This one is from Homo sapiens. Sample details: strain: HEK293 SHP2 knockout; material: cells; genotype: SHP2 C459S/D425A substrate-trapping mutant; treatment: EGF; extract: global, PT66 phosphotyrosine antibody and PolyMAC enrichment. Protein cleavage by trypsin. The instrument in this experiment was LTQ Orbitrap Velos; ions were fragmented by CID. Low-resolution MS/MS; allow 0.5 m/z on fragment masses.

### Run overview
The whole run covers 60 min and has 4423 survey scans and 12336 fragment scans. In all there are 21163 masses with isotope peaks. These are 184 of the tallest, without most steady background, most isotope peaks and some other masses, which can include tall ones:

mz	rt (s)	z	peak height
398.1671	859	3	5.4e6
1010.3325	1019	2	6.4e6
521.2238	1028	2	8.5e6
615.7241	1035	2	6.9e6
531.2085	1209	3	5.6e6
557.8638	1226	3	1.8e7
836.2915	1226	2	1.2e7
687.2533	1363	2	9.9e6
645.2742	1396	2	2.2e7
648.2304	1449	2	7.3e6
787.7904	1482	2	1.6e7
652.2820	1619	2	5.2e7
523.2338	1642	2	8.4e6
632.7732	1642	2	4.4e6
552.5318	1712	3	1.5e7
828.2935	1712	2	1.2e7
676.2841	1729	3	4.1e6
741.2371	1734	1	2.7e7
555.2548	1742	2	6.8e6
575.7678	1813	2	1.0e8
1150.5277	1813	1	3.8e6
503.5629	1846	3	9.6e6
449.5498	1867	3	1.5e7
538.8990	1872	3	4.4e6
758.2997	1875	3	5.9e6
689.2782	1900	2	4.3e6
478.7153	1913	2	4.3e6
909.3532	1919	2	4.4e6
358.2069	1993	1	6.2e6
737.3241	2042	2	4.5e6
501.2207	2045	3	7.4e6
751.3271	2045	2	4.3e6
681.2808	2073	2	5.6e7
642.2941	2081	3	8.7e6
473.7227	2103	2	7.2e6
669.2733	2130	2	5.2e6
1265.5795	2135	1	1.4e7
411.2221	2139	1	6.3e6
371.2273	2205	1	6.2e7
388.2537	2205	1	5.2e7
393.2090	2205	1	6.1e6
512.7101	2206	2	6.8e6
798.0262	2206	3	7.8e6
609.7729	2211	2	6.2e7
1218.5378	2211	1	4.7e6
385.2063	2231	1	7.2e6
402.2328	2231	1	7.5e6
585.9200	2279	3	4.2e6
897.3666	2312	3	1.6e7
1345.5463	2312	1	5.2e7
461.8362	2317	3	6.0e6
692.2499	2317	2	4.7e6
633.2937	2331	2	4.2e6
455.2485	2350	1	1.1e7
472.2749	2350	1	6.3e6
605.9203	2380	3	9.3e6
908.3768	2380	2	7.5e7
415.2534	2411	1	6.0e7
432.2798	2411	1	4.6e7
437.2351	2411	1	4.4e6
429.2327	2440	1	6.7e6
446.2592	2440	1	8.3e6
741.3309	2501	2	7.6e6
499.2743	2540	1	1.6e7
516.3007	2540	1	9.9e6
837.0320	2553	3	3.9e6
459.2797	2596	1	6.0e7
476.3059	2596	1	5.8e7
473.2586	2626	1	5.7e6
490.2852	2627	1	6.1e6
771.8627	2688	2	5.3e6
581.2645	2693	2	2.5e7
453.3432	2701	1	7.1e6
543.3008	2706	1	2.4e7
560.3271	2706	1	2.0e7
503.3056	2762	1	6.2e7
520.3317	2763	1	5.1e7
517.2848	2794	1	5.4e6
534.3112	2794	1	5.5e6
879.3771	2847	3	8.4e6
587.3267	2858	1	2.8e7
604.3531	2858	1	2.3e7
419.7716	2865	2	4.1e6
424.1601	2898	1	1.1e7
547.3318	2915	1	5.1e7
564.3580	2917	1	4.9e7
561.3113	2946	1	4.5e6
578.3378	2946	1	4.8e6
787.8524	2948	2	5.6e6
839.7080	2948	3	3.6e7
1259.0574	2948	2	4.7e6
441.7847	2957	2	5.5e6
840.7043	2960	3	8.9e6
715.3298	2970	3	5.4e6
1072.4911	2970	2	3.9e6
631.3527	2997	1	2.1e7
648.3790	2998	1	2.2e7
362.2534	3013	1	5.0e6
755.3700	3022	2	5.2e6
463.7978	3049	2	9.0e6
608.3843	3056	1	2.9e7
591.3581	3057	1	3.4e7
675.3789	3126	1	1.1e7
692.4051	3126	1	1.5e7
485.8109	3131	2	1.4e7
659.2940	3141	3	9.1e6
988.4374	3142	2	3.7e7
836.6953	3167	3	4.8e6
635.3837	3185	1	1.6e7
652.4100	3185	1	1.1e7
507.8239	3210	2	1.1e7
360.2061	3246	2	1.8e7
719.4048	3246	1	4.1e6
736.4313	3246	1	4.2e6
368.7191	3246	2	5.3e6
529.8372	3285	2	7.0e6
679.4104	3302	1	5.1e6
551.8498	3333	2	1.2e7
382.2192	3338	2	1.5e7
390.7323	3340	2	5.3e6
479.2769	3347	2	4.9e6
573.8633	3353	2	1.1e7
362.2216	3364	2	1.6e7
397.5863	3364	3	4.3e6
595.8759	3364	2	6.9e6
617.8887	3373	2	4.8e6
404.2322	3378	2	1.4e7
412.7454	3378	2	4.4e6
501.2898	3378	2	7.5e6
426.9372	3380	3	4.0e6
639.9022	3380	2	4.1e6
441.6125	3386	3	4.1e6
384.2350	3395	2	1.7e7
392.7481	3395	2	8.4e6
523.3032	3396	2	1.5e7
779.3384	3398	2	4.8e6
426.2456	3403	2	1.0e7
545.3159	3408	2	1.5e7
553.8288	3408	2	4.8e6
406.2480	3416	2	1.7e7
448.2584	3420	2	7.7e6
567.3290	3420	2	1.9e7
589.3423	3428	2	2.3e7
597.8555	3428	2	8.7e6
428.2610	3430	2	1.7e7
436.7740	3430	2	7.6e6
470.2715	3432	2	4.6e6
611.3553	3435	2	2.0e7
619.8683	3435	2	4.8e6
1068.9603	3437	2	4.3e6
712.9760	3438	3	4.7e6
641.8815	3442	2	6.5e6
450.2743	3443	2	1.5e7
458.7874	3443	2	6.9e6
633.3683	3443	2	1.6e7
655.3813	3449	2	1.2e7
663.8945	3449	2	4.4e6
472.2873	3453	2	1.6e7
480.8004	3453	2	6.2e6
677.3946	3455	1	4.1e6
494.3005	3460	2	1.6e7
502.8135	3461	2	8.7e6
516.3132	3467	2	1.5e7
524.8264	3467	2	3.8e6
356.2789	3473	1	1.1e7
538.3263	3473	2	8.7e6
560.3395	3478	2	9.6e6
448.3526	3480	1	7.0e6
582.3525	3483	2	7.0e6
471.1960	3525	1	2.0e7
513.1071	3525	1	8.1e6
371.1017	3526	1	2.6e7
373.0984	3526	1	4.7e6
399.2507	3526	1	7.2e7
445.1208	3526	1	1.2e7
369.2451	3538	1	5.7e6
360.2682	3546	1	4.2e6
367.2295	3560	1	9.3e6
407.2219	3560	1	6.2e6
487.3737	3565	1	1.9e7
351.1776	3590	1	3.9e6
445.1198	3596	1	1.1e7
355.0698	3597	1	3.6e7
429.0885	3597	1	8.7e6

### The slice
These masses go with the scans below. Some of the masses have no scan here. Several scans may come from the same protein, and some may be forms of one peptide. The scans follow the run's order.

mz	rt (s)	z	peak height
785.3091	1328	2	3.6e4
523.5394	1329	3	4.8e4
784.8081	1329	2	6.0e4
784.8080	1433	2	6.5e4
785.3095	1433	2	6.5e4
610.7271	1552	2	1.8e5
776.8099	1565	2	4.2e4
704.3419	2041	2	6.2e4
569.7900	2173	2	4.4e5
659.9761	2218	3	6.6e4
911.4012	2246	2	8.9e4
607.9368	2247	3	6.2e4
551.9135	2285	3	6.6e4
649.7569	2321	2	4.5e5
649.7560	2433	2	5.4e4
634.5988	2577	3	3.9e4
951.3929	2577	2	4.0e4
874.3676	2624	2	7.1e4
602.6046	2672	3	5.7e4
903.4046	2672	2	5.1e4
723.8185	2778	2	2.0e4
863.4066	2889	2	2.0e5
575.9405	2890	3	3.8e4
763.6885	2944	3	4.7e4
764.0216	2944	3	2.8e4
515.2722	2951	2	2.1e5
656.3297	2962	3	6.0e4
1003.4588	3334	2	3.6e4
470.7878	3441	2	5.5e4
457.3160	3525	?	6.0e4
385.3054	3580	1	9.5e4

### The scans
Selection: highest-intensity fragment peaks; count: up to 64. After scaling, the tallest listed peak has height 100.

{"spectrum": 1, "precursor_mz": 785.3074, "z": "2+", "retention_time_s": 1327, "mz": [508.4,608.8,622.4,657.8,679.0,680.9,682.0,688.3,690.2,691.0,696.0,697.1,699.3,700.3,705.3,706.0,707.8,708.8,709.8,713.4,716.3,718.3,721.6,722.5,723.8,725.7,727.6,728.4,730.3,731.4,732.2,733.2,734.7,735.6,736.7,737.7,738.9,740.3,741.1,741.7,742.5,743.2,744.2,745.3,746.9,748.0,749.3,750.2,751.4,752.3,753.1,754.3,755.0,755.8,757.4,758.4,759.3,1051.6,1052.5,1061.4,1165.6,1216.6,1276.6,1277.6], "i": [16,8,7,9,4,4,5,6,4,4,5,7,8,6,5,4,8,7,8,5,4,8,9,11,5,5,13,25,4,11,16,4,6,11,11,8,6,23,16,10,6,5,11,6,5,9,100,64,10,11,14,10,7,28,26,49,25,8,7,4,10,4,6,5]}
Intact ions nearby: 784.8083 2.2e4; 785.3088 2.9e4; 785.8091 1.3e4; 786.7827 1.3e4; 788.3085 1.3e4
Call: M[Oxidation]QQNGY[Phospho]ENPTYK picked at isotope +1 - 0.55; alternatively none of these - 0.45
Protein: Amyloid-beta precursor protein (APP, P05067), if the peptide is right
Ion assignments: 508.4 (y4) | 622.4 (y5) | 751.4 (y6) | 1051.6 (y8) | 1061.4 (b8) | 1165.6 (y9) | 1276.6 (y10-17) | 1277.6 (y10-17 13C)

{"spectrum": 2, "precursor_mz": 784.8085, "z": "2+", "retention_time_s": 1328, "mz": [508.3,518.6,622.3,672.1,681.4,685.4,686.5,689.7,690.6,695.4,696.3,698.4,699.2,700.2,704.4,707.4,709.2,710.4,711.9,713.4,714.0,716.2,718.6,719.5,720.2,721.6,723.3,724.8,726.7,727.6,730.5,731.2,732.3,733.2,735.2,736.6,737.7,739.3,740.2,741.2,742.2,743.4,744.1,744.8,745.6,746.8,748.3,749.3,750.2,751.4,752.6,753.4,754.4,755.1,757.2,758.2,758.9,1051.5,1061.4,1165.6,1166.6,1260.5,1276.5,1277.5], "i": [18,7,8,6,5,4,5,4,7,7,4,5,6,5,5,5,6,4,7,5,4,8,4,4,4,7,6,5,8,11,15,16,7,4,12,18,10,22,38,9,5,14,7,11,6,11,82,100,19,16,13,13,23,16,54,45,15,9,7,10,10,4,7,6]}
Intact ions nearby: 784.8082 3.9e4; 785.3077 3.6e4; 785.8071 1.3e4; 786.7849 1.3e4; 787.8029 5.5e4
Call: M[Oxidation]QQNGY[Phospho]ENPTYK - 0.90
Protein: Amyloid-beta precursor protein (APP, P05067)
Ion assignments: 508.3 (y4) | 622.3 (y5) | 1051.5 (y8) | 1061.4 (b8) | 1165.6 (y9) | 1276.5 (y10-17) | 1277.5 (y10-17 13C)

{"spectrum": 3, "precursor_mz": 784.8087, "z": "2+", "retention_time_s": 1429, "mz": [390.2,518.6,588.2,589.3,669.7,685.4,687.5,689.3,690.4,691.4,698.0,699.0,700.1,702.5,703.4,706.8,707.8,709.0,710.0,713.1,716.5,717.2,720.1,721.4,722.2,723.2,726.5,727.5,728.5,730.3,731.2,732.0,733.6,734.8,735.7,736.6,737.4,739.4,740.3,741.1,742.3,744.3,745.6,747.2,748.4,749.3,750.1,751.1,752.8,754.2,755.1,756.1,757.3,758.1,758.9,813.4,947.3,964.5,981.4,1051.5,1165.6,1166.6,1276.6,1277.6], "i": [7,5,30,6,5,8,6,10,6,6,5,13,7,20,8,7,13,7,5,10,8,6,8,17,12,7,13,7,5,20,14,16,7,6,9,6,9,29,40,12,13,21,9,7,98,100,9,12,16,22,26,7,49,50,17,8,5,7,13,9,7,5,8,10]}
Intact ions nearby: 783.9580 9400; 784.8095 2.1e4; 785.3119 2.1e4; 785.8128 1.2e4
Call: M[Oxidation]QQNGYENPTY[Phospho]K - 0.85; alternatively none of these - 0.15
Protein: Amyloid-beta precursor protein (APP, P05067)
Ion assignments: 390.2 (y2) | 588.2 (y4) | 589.3 (y4 13C) | 702.5 (y5 or y11-18(2+)) | 721.4 (b6-17) | 813.4 (y6-18) | 964.5 (b8-17) | 981.4 (b8) | 1051.5 (y8) | 1165.6 (y9) | 1166.6 (y9 13C) | 1276.6 (y10-17)

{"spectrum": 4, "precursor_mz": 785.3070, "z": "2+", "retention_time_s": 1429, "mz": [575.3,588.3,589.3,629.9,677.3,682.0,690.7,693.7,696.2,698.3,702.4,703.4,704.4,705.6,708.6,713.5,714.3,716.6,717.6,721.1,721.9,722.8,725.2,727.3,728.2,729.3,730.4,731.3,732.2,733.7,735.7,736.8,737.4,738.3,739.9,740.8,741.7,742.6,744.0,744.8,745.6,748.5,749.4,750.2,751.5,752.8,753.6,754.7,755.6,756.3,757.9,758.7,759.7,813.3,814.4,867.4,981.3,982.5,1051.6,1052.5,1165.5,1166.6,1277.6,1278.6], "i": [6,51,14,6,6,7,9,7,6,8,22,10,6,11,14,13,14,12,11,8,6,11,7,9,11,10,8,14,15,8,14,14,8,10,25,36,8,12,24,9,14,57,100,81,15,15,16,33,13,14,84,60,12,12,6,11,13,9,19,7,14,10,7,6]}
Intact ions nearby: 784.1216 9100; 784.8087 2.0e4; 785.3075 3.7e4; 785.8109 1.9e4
Call: M[Oxidation]QQNGYENPTY[Phospho]K picked at isotope +1 - 0.60; alternatively none of these - 0.40
Protein: Amyloid-beta precursor protein (APP, P05067), if the peptide is right
Ion assignments: 575.3 (b5) | 588.3 (y4) | 589.3 (y4 13C) | 702.4 (y5) | 703.4 (y5 13C) | 738.3 (b6) | 867.4 (b7) | 981.3 (b8) | 982.5 (b8 13C) | 1051.6 (y8) | 1052.5 (y8 13C) | 1165.5 (y9) | 1166.6 (y9 13C)

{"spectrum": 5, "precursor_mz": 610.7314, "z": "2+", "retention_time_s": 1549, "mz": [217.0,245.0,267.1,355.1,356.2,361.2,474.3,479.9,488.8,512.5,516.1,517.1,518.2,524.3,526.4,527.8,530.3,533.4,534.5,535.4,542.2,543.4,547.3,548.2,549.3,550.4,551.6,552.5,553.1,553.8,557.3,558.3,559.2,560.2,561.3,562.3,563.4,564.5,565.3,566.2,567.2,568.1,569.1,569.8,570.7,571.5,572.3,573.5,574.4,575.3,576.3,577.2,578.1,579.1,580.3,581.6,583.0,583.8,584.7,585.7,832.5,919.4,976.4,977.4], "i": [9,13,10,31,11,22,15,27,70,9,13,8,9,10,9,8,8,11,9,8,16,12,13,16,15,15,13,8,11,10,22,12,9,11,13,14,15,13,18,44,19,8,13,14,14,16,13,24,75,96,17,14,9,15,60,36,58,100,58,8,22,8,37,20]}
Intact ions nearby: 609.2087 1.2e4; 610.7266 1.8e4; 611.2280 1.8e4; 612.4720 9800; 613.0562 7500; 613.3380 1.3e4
Call: DEGSY[Phospho]DLGER - 0.80; alternatively DEGS[Phospho]YDLGER - 0.10
Protein: Syndecan-2 (SDC2, P34741)
Ion assignments under the best match: 217.0 (a2) | 245.0 (b2) | 361.2 (y3) | 474.3 (y4) | 488.8 (y8(2+)) | 832.5 (y6) | 919.4 (y7) | 976.4 (y8) | 977.4 (y8 13C)

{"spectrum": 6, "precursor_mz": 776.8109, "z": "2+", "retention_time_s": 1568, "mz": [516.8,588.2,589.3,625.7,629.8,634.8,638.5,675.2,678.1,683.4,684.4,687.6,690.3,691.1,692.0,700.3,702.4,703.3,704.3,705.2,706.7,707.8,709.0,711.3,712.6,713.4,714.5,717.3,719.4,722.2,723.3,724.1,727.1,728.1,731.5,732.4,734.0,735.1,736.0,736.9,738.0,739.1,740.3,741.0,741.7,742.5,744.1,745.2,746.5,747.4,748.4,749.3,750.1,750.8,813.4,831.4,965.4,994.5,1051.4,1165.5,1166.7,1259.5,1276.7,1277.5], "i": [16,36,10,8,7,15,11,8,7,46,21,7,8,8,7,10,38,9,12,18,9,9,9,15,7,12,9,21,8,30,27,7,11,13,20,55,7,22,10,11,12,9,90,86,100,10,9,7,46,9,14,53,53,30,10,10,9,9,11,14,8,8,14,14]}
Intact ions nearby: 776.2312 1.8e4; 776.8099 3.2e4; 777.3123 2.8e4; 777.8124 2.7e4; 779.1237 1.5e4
Against scan 3, the neutral mass is about 16.00 Da lighter. Recurring here: scan 3's y4, y8 and y9. Moved by the same mass: that scan's b8 to 965.4.
Call: MQQNGYENPTY[Phospho]K - 0.95
Protein: Amyloid-beta precursor protein (APP, P05067)
Ion assignments: 588.2 (y4) | 589.3 (y4 13C) | 702.4 (y5) | 703.3 (y5 13C) | 704.3 (b6-18) | 705.2 (b6-17) | 711.3 (y11(2+)) | 722.2 (b6) | 831.4 (y6) | 965.4 (b8) | 994.5 (y7) | 1051.4 (y8) | 1165.5 (y9) | 1166.7 (y9 13C)

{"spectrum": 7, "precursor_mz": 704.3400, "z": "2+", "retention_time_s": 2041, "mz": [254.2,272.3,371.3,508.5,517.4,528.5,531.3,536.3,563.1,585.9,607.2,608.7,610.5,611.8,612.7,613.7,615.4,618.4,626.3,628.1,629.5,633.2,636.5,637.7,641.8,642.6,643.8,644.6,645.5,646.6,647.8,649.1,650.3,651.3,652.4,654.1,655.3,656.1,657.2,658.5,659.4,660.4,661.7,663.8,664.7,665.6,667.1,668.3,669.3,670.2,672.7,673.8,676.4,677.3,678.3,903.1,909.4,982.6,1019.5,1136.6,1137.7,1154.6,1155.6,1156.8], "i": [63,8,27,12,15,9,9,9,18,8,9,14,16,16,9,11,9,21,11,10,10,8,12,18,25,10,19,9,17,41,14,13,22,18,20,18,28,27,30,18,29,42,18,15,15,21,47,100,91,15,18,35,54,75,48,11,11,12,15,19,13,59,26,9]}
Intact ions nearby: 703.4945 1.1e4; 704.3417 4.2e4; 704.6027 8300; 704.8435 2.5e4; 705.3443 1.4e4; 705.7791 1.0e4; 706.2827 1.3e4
Call: RPGPGTLY[Phospho]DVPR - 0.45; alternatively RPGPGT[Phospho]LYDVPR - 0.45
Protein: Breast cancer anti-estrogen resistance protein 1 (BCAR1, P56945)
Ion assignments under the best match: 254.2 (b2) | 272.3 (y2) | 371.3 (y3) | 626.3 (y11(2+)) | 1019.5 (b9-18) | 1136.6 (b10) | 1137.7 (b10 13C) | 1154.6 (y10) | 1155.6 (y10 13C)

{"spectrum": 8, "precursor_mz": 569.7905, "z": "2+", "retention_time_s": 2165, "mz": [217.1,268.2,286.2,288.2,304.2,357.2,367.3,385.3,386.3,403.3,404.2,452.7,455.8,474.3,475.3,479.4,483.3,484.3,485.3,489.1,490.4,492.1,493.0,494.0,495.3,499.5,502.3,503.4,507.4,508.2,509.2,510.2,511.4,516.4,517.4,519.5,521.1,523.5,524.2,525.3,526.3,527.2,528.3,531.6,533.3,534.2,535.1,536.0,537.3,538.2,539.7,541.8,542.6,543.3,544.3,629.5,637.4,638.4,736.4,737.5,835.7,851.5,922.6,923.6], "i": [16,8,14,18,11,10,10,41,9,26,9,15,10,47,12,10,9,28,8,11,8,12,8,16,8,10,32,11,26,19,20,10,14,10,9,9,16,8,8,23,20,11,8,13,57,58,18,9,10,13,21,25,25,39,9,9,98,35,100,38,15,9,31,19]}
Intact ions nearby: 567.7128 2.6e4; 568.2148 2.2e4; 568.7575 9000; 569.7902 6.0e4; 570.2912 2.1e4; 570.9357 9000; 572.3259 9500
Call: SESVVYADIR - 0.99
Protein: Myelin protein zero-like protein 1 (MPZL1, O95297)
Ion assignments: 217.1 (b2) | 286.2 (b3-18) | 288.2 (y2) | 304.2 (b3) | 385.3 (b4-18 or y3-18) | 403.3 (b4 or y3) | 474.3 (y4) | 475.3 (y4 13C) | 484.3 (b5-18) | 485.3 (b5-18 13C) | 502.3 (b5) | 503.4 (b5 13C) | 637.4 (y5) | 638.4 (y5 13C) | 736.4 (y6) | 737.5 (y6 13C) | 835.7 (y7) | 851.5 (b8) | 922.6 (y8) | 923.6 (y8 13C)

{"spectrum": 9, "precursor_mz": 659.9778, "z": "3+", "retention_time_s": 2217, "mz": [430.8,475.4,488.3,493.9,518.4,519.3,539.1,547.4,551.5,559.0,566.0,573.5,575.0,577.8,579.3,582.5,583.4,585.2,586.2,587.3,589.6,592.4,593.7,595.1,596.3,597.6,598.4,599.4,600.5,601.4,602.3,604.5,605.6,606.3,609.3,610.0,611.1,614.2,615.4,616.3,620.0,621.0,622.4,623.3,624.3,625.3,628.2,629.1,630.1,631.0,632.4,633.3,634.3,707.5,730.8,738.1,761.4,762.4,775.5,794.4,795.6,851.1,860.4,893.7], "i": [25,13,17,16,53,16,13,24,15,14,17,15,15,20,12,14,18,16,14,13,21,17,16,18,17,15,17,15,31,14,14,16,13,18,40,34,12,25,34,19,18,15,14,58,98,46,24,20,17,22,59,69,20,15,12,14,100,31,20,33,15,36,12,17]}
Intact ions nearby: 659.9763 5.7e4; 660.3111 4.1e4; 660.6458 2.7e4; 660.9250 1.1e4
Call: RNYILDQTNVY[Phospho]GSAQR - 0.90
Protein: Heterogeneous nuclear ribonucleoprotein U-like protein 1 (HNRNPUL1, Q9BUJ2)
Ion assignments: 518.4 (y5) | 519.3 (y5 13C) | 547.4 (b4) | 602.3 (y10(2+)) | 609.3 (b10(2+)) | 761.4 (y6) | 762.4 (y6 13C) | 775.5 (b6) | 860.4 (y7)

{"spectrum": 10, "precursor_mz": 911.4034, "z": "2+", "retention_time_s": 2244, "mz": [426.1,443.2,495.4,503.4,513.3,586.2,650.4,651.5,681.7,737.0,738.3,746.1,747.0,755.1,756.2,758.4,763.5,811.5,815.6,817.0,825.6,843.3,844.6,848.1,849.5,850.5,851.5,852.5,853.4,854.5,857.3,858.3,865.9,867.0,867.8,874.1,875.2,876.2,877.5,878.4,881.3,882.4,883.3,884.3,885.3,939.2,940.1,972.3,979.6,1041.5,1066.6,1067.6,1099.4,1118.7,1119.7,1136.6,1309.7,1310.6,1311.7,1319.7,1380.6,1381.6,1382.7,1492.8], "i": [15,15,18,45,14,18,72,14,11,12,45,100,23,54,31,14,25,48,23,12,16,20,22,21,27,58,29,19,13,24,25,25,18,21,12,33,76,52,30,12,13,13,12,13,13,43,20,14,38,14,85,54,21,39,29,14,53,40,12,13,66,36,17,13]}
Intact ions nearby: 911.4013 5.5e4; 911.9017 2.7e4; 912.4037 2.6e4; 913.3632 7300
Call: EAIQAY[Phospho]SESLM[Oxidation]TSAPK - 0.99
Protein: Isoform 1 of Scavenger receptor class B member 1 (SCARB1, Q8WTV0-2) (or a close relative)
Ion assignments: 426.1 (y8(2+)) | 495.4 (b5-18) | 503.4 (y5) | 513.3 (b5) | 650.4 (y6) | 651.5 (y6 13C) | 738.3 (b6-18) | 755.1 (y13(2+)) | 763.5 (y7) | 811.5 (y14(2+)) | 843.3 (b7) | 850.5 (y8) | 851.5 (y8 13C) | 972.3 (b8) | 979.6 (y9) | 1041.5 (b9-18) | 1066.6 (y10) | 1067.6 (y10 13C) | 1309.7 (y11) | 1310.6 (y11 13C) | 1319.7 (b11) | 1380.6 (y12) | 1381.6 (y12 13C)

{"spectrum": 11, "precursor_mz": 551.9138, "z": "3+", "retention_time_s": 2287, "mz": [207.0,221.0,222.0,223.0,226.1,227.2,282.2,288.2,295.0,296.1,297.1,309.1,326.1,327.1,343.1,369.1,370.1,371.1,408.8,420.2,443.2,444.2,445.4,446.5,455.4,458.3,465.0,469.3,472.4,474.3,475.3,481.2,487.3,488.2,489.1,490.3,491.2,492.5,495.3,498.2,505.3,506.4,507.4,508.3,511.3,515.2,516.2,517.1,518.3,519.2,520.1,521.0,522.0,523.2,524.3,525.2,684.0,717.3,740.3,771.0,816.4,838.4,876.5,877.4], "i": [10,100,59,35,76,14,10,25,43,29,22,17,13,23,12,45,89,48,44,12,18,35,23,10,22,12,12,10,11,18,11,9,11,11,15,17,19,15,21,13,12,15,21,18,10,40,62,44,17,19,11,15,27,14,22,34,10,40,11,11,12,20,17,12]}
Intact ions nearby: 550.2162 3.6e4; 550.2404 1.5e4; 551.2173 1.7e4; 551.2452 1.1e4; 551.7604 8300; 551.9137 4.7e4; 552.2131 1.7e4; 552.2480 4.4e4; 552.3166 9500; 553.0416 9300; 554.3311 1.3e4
Call: INKS[Phospho]ESVVY[Phospho]ADIR - 0.75; alternatively INKSES[Phospho]VVY[Phospho]ADIR - 0.25
Protein: Myelin protein zero-like protein 1 (MPZL1, O95297)
Ion assignments under the best match: 288.2 (y2) | 370.1 (b6(2+)) | 408.8 (y6(2+)) | 420.2 (b8-98(2+) or b7(2+)) | 458.3 (y7(2+)) | 469.3 (b8(2+)) | 474.3 (y4) | 505.3 (b4-18) | 523.2 (b4) | 684.0 (b11(2+)) | 717.3 (y5) | 740.3 (b12(2+) or b7-98) | 771.0 (y12(2+)) | 816.4 (y6) | 838.4 (b7)

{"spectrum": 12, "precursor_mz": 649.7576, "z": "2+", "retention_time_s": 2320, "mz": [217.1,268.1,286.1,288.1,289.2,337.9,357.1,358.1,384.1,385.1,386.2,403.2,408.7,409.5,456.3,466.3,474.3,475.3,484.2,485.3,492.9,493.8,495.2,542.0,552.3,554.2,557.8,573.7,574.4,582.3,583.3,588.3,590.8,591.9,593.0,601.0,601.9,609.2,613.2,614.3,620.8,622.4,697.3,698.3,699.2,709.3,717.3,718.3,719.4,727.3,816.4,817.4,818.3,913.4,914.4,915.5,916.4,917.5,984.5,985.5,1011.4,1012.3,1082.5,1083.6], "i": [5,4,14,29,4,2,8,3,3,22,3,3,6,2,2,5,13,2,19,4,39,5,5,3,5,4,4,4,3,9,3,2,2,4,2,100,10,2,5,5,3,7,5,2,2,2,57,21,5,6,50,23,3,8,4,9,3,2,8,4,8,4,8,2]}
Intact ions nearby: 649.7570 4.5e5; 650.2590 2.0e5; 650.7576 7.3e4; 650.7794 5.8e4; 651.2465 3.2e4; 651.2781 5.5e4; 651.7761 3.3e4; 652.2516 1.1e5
Compared with scan 8, the neutral mass is about 159.93 Da heavier. The peaks in common include that scan's b2, y2 and y4. Moved by the same mass: scan 8's b8 to 1011.4, y8 to 1082.5.
Call: SES[Phospho]VVY[Phospho]ADIR - 0.98
Protein: Myelin protein zero-like protein 1 (MPZL1, O95297)
Ion assignments: 217.1 (b2) | 286.1 (b3-98) | 288.1 (y2) | 384.1 (b3) | 385.1 (b4-98) | 403.2 (y3) | 456.3 (y4-18) | 474.3 (y4) | 475.3 (y4 13C) | 484.2 (b5-98) | 485.3 (b5-98 13C) | 492.9 (y8-98(2+)) | 554.2 (a5) | 582.3 (b5) | 583.3 (b5 13C) | 601.0 (precursor-98(2+)) | 717.3 (y5) | 718.3 (y5 13C) | 727.3 (b6-98) | 816.4 (y6) | 817.4 (y6 13C) | 913.4 (b8-98) | 914.4 (b8-98 13C) | 915.5 (y7) | 916.4 (y7 13C) | 984.5 (y8-98) | 985.5 (y8-98 13C) | 1011.4 (b8) | 1012.3 (b8 13C) | 1082.5 (y8) | 1083.6 (y8 13C)

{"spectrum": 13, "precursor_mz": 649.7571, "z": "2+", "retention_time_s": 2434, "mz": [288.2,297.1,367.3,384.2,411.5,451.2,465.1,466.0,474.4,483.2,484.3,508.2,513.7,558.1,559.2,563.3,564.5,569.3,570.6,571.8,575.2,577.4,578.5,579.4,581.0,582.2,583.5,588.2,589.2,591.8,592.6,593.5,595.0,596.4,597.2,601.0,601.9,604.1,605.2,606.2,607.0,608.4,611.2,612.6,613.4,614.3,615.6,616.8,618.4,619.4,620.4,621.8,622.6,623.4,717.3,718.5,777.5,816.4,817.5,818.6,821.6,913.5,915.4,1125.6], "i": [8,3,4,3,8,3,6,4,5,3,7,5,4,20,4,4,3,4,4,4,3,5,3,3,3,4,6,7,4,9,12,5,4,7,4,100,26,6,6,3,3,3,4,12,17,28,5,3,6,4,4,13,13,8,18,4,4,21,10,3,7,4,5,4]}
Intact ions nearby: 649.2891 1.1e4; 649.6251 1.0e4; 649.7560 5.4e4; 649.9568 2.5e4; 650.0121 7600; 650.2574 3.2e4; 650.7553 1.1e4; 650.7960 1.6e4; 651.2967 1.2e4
The same precursor as scan 12, but 2 min later. A modification may sit on another residue here, which would move the fragments between the two sites. Recurring here: scan 12's b3, b5, y2, y4, y5, y6 and y7.
Call: S[Phospho]ESVVY[Phospho]ADIR - 0.80; alternatively SES[Phospho]VVY[Phospho]ADIR - 0.15
Protein: Myelin protein zero-like protein 1 (MPZL1, O95297)
Ion assignments under the best match: 288.2 (y2) | 297.1 (b2) | 384.2 (b3) | 465.1 (b4-18) | 474.4 (y4) | 483.2 (b4) | 484.3 (b5-98) | 582.2 (b5) | 601.0 (precursor-98(2+)) | 717.3 (y5) | 718.5 (y5 13C) | 816.4 (y6) | 817.5 (y6 13C) | 913.5 (b8-98) | 915.4 (y7)

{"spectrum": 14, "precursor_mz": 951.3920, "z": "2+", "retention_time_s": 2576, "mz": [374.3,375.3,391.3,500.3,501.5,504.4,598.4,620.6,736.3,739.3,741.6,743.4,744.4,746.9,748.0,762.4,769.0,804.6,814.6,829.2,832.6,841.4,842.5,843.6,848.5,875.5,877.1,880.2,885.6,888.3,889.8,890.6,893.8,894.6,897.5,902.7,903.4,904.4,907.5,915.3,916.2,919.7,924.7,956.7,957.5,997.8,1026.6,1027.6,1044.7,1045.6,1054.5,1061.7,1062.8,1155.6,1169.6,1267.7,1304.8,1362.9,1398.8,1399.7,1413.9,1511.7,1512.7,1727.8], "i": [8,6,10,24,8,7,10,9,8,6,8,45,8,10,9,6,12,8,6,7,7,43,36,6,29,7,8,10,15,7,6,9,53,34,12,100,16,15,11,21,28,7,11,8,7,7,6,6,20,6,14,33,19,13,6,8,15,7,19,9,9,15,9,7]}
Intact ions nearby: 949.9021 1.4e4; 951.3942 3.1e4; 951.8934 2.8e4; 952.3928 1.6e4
Call: NYILDQTNVY[Phospho]GS[Phospho]AQR - 0.99
Protein: Heterogeneous nuclear ribonucleoprotein U-like protein 1 (HNRNPUL1, Q9BUJ2)
Ion assignments: 374.3 (y3 or b3-17) | 391.3 (b3) | 500.3 (y5-98) | 501.5 (y5-98 13C) | 504.4 (b4) | 598.4 (y5) | 743.4 (y6-98) | 744.4 (y6-98 13C) | 841.4 (y6) | 848.5 (b7) | 885.6 (y14-18(2+)) | 902.7 (precursor-98(2+)) | 956.7 (y8-98) | 1044.7 (b9-17) | 1045.6 (b9-17 13C) | 1054.5 (y8) | 1061.7 (b9) | 1062.8 (b9 13C) | 1155.6 (y9) | 1304.8 (b10) | 1398.8 (y11) | 1399.7 (y11 13C) | 1413.9 (y12-98) | 1511.7 (y12) | 1512.7 (y12 13C) | 1727.8 (b14)

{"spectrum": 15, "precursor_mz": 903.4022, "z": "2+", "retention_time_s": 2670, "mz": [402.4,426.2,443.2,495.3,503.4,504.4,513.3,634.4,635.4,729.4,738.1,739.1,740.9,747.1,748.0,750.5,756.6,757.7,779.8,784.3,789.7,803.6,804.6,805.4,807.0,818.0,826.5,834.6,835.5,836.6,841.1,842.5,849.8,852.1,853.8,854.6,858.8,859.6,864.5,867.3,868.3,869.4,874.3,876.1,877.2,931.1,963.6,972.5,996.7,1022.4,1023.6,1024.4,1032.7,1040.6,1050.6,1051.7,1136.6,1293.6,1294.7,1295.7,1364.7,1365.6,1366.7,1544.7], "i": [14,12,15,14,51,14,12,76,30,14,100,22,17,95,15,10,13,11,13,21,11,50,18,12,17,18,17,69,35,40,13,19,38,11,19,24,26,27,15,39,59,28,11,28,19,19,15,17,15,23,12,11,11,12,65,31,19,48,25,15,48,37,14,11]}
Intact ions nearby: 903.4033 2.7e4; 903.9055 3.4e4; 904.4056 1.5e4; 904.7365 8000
Compared with scan 10, this peptide measures about 16.00 Da lighter. Recurring here: that scan's b5, b8 and y5. Moved by the same mass: that scan's y6 to 634.4, y8 to 834.6, y9 to 963.6, y10 to 1050.6, y11 to 1293.6.
Call: EAIQAY[Phospho]SESLMTSAPK - 0.99
Protein: Isoform 1 of Scavenger receptor class B member 1 (SCARB1, Q8WTV0-2) (or a close relative)
Ion assignments: 402.4 (y4) | 495.3 (b5-18) | 503.4 (y5) | 504.4 (y5 13C) | 513.3 (b5) | 634.4 (y6) | 635.4 (y6 13C) | 747.1 (y13(2+)) | 803.6 (y14(2+)) | 826.5 (b7-17) | 834.6 (y8) | 835.5 (y8 13C) | 963.6 (y9) | 972.5 (b8) | 1050.6 (y10) | 1051.7 (y10 13C) | 1293.6 (y11) | 1294.7 (y11 13C) | 1364.7 (y12) | 1365.6 (y12 13C) | 1544.7 (b14-18)

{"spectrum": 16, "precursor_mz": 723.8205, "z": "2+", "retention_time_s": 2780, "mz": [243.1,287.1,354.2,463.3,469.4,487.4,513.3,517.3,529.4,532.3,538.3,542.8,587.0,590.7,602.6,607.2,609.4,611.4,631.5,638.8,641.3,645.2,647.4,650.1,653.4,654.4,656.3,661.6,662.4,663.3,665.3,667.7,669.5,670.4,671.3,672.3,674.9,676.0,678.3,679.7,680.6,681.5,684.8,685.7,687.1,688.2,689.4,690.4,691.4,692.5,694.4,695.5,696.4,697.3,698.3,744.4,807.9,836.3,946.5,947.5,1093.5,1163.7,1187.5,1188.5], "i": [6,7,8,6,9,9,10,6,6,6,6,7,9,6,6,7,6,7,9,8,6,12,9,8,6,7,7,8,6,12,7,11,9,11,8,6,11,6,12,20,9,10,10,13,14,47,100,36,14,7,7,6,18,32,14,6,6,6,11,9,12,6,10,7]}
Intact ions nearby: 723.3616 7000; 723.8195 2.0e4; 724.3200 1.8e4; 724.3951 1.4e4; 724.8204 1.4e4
Call: [Gln->pyro-Glu]-QNQFY[Phospho]DTQVIK - 0.85; alternatively [Gln->pyro-Glu]-QNQFYDT[Phospho]QVIK - 0.05
Protein: Heterogeneous nuclear ribonucleoprotein U-like protein 1 (HNRNPUL1, Q9BUJ2)
Ion assignments under the best match: 243.1 (y2-17) | 354.2 (b3) | 469.4 (y4-18) | 487.4 (y4) | 611.4 (y9(2+)) | 744.4 (b5) | 946.5 (y7) | 1093.5 (y8) | 1187.5 (b9) | 1188.5 (b9 13C)

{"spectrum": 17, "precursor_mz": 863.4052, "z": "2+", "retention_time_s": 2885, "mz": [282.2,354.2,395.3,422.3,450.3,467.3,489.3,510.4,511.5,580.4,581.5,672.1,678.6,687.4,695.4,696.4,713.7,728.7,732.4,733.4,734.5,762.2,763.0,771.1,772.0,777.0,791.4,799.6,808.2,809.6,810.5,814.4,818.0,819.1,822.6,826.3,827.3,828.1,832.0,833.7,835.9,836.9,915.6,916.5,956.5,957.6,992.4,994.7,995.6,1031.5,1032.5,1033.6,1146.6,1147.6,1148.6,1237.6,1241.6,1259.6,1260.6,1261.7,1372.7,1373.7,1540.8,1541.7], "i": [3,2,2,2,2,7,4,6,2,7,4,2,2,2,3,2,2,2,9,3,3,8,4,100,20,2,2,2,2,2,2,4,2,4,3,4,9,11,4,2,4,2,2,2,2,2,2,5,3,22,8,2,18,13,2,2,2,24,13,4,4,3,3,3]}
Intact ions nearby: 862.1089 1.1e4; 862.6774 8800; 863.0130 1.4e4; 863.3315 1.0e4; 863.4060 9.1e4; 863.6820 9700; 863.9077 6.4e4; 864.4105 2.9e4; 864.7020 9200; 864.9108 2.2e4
Call: GQPAIIDGELY[Phospho]NEVK - 0.99
Protein: Nuclear migration protein nudC (NUDC, Q9Y266)
Ion assignments: 354.2 (b4) | 450.3 (b5-17) | 467.3 (b5) | 489.3 (y4) | 580.4 (b6) | 695.4 (b7) | 696.4 (b7 13C) | 732.4 (y5) | 733.4 (y5 13C) | 734.5 (b8-18) | 762.2 (y13-18(2+)) | 771.1 (y13(2+)) | 827.3 (y6-18) | 956.5 (y7-18) | 994.7 (b10) | 995.6 (b10 13C) | 1031.5 (y8) | 1032.5 (y8 13C) | 1146.6 (y9) | 1147.6 (y9 13C) | 1237.6 (b11) | 1241.6 (y10-18) | 1259.6 (y10) | 1260.6 (y10 13C) | 1372.7 (y11) | 1373.7 (y11 13C) | 1540.8 (y13) | 1541.7 (y13 13C)

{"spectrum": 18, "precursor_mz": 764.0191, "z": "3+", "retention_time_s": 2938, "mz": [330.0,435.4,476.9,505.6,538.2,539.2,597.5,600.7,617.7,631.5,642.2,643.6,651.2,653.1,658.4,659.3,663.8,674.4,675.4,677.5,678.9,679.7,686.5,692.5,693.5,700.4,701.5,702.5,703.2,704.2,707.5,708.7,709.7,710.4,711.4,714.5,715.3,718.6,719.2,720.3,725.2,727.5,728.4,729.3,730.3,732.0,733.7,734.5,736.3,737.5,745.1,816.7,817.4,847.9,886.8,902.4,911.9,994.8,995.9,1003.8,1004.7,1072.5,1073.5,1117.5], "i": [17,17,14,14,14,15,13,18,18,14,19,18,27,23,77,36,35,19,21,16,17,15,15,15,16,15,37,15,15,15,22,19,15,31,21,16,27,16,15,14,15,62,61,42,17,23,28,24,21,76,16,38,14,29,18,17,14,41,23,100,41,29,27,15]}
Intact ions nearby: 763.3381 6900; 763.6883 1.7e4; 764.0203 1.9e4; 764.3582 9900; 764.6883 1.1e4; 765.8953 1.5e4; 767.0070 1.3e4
Call: no confident match

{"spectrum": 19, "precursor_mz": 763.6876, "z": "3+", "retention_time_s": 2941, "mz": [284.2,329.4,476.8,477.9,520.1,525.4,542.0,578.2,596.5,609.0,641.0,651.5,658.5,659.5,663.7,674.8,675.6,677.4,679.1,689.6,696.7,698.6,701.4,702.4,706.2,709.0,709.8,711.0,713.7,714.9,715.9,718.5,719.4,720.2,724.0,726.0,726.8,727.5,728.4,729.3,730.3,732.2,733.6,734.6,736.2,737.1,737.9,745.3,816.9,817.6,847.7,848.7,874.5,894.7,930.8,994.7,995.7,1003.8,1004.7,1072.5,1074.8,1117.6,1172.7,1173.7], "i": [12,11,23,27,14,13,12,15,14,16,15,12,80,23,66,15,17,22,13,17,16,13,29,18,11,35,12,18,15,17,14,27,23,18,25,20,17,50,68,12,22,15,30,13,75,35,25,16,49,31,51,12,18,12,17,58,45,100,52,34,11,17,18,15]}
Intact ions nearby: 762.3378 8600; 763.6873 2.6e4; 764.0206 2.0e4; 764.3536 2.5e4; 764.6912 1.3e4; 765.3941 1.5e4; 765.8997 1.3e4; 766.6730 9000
Call: GLLPSQYGQEVY[Phospho]DTPPM[Oxidation]AVK - 0.85; alternatively none of these - 0.15
Protein: Breast cancer anti-estrogen resistance protein 1 (BCAR1, P56945)
Ion assignments: 284.2 (b3) | 596.5 (b6) | 609.0 (y10(2+)) | 658.5 (y6) | 659.5 (y6 13C) | 816.9 (b14(2+)) | 847.7 (y14(2+)) | 874.5 (y8) | 1003.8 (y17(2+)) | 1117.6 (y9) | 1172.7 (b11) | 1173.7 (b11 13C)

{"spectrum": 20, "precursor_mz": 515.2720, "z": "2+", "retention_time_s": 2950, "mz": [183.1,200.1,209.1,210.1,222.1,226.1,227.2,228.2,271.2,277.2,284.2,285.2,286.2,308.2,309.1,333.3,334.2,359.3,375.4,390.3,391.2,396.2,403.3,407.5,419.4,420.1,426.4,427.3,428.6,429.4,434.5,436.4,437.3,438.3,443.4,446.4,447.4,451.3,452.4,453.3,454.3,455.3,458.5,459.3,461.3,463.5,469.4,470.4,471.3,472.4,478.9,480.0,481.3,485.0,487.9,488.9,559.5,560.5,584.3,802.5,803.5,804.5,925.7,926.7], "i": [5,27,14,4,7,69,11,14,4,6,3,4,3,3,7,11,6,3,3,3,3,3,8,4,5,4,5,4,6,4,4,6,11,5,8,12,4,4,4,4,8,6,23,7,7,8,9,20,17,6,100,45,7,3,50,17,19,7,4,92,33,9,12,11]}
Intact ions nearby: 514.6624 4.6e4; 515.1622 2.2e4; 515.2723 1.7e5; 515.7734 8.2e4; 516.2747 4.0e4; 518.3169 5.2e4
Call: NLY[Phospho]IISVK - 0.98
Protein: Large ribosomal subunit protein uL14 (RPL23, P62829)
Ion assignments: 200.1 (a2) | 228.2 (b2) | 333.3 (y3) | 446.4 (y4) | 447.4 (y4 13C) | 454.3 (b3-17) | 458.5 (y7(2+)) | 559.5 (y5) | 560.5 (y5 13C) | 584.3 (b4) | 802.5 (y6) | 803.5 (y6 13C)

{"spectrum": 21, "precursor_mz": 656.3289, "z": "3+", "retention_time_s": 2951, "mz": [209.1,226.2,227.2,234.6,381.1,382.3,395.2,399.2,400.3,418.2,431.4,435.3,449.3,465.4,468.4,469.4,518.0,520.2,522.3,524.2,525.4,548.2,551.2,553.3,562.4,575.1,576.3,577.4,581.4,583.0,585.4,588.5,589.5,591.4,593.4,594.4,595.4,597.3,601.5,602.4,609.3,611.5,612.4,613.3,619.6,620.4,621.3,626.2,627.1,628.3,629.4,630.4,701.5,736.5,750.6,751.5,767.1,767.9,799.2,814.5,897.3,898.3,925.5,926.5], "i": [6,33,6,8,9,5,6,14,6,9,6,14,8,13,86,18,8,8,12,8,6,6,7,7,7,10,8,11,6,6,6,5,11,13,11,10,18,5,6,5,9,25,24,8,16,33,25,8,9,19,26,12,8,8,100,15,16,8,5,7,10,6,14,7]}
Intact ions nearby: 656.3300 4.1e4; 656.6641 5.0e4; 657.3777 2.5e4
Call: HLLAPGPQDIY[Phospho]DVPPVR - 0.98
Protein: Breast cancer anti-estrogen resistance protein 1 (BCAR1, P56945)
Ion assignments: 435.3 (b4) | 465.4 (b9(2+)) | 468.4 (y4) | 469.4 (y4 13C) | 577.4 (y9(2+)) | 589.5 (b6) | 750.6 (b13(2+)) | 767.1 (y13(2+)) | 799.2 (b14(2+)) | 814.5 (b8) | 897.3 (b16(2+)) | 925.5 (y7) | 926.5 (y7 13C)

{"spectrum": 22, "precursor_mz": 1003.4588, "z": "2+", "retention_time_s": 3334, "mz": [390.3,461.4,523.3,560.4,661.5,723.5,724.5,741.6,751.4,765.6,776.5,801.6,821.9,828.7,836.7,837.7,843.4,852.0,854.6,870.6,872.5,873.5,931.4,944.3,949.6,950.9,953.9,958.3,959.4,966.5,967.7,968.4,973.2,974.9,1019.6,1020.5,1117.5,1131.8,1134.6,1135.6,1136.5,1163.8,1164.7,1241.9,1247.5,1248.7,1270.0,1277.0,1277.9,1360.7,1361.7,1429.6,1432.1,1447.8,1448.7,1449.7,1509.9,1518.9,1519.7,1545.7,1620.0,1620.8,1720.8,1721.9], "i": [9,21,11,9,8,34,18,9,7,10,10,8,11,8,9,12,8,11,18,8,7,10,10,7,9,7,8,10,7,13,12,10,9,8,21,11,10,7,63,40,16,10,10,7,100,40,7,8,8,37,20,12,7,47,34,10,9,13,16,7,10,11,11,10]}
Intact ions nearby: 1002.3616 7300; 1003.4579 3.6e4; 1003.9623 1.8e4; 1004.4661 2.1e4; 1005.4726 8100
Call: WVTTASLLDY[Phospho]DTVAGADK - 0.98
Protein: Splicing factor 3B subunit 3 (SF3B3, Q15393)
Ion assignments: 390.3 (y4) | 461.4 (y5) | 560.4 (y6) | 661.5 (y7) | 741.6 (b7-18) | 776.5 (y8) | 801.6 (y15-18(2+)) | 852.0 (y16-18(2+)) | 854.6 (b8-18) | 872.5 (b8) | 1019.6 (y9) | 1020.5 (y9 13C) | 1117.5 (y10-17) | 1134.6 (y10) | 1135.6 (y10 13C) | 1247.5 (y11) | 1248.7 (y11 13C) | 1360.7 (y12) | 1361.7 (y12 13C) | 1447.8 (y13) | 1448.7 (y13 13C) | 1518.9 (y14) | 1620.0 (y15) | 1720.8 (y16) | 1721.9 (y16 13C)

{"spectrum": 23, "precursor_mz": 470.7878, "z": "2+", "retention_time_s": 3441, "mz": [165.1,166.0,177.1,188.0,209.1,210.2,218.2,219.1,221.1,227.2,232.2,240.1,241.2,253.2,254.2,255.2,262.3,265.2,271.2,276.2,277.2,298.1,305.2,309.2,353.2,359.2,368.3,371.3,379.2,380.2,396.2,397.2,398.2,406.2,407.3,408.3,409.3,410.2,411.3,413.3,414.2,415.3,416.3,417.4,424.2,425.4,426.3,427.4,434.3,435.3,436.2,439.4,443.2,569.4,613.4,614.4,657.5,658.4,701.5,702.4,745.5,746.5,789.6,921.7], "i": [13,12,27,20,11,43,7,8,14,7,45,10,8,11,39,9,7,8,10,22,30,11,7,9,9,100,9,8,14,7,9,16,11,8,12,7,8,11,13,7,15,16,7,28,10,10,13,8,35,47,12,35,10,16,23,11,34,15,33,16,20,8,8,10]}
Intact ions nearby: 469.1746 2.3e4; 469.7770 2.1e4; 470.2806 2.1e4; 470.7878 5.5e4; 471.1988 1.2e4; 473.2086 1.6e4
Call: no confident match

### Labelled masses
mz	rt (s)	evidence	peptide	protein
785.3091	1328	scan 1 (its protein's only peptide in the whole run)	M[Oxidation]QQNGY[Phospho]ENPTYK picked at isotope +1 (uncertain)	APP, if the peptide is right (rests on one peptide)
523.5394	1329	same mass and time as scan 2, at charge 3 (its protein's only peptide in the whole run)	M[Oxidation]QQNGY[Phospho]ENPTYK	APP (rests on one peptide)
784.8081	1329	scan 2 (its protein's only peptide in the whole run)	M[Oxidation]QQNGY[Phospho]ENPTYK	APP (rests on one peptide)
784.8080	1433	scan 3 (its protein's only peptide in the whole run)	M[Oxidation]QQNGYENPTY[Phospho]K	APP (rests on one peptide)
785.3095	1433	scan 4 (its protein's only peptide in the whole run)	M[Oxidation]QQNGYENPTY[Phospho]K picked at isotope +1 (uncertain)	APP, if the peptide is right (rests on one peptide)
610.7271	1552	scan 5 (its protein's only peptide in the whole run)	DEGSY[Phospho]DLGER (site uncertain)	SDC2 (rests on one peptide)
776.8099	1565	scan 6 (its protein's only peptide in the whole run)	MQQNGYENPTY[Phospho]K	APP (rests on one peptide)
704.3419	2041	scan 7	RPGPGTLY[Phospho]DVPR (site uncertain)	BCAR1
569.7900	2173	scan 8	SESVVYADIR	MPZL1
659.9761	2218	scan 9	RNYILDQTNVY[Phospho]GSAQR	HNRNPUL1
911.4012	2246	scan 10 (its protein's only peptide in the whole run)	EAIQAY[Phospho]SESLM[Oxidation]TSAPK	SCARB1 (or a close relative) (rests on one peptide)
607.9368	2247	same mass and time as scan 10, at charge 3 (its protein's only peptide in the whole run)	EAIQAY[Phospho]SESLM[Oxidation]TSAPK	SCARB1 (or a close relative) (rests on one peptide)
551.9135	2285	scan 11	INKS[Phospho]ESVVY[Phospho]ADIR (site uncertain)	MPZL1
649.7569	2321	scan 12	SES[Phospho]VVY[Phospho]ADIR	MPZL1
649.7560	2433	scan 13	S[Phospho]ESVVY[Phospho]ADIR (site uncertain)	MPZL1
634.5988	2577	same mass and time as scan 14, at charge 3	NYILDQTNVY[Phospho]GS[Phospho]AQR	HNRNPUL1
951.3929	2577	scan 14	NYILDQTNVY[Phospho]GS[Phospho]AQR	HNRNPUL1
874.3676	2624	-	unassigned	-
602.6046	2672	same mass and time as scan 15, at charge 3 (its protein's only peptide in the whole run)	EAIQAY[Phospho]SESLMTSAPK	SCARB1 (or a close relative) (rests on one peptide)
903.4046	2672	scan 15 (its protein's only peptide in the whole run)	EAIQAY[Phospho]SESLMTSAPK	SCARB1 (or a close relative) (rests on one peptide)
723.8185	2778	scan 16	[Gln->pyro-Glu]-QNQFY[Phospho]DTQVIK (site uncertain)	HNRNPUL1
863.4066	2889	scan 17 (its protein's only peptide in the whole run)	GQPAIIDGELY[Phospho]NEVK	NUDC (rests on one peptide)
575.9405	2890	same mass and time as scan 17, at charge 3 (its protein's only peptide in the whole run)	GQPAIIDGELY[Phospho]NEVK	NUDC (rests on one peptide)
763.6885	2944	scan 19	GLLPSQYGQEVY[Phospho]DTPPM[Oxidation]AVK	BCAR1
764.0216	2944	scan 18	unassigned	-
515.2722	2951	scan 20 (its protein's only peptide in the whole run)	NLY[Phospho]IISVK	RPL23 (rests on one peptide)
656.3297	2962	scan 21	HLLAPGPQDIY[Phospho]DVPPVR	BCAR1
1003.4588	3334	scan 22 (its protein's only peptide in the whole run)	WVTTASLLDY[Phospho]DTVAGADK	SF3B3 (rests on one peptide)
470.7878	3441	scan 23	unassigned	-
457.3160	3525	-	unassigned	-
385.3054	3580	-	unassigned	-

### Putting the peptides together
- Scans 7, 19 and 21: 3 peptides of Breast cancer anti-estrogen resistance protein 1 (BCAR1, P56945). These scans cover residues 239-275 and 380-391 of its 870 residues.
- Scans 8, 11, 12 and 13: 2 peptides of Myelin protein zero-like protein 1 (MPZL1, O95297). These scans cover residues 255-267 of its 269 residues.
- Scans 9, 14 and 16: 3 peptides of Heterogeneous nuclear ribonucleoprotein U-like protein 1 (HNRNPUL1, Q9BUJ2). These scans cover residues 107-117 and 500-515 of its 856 residues.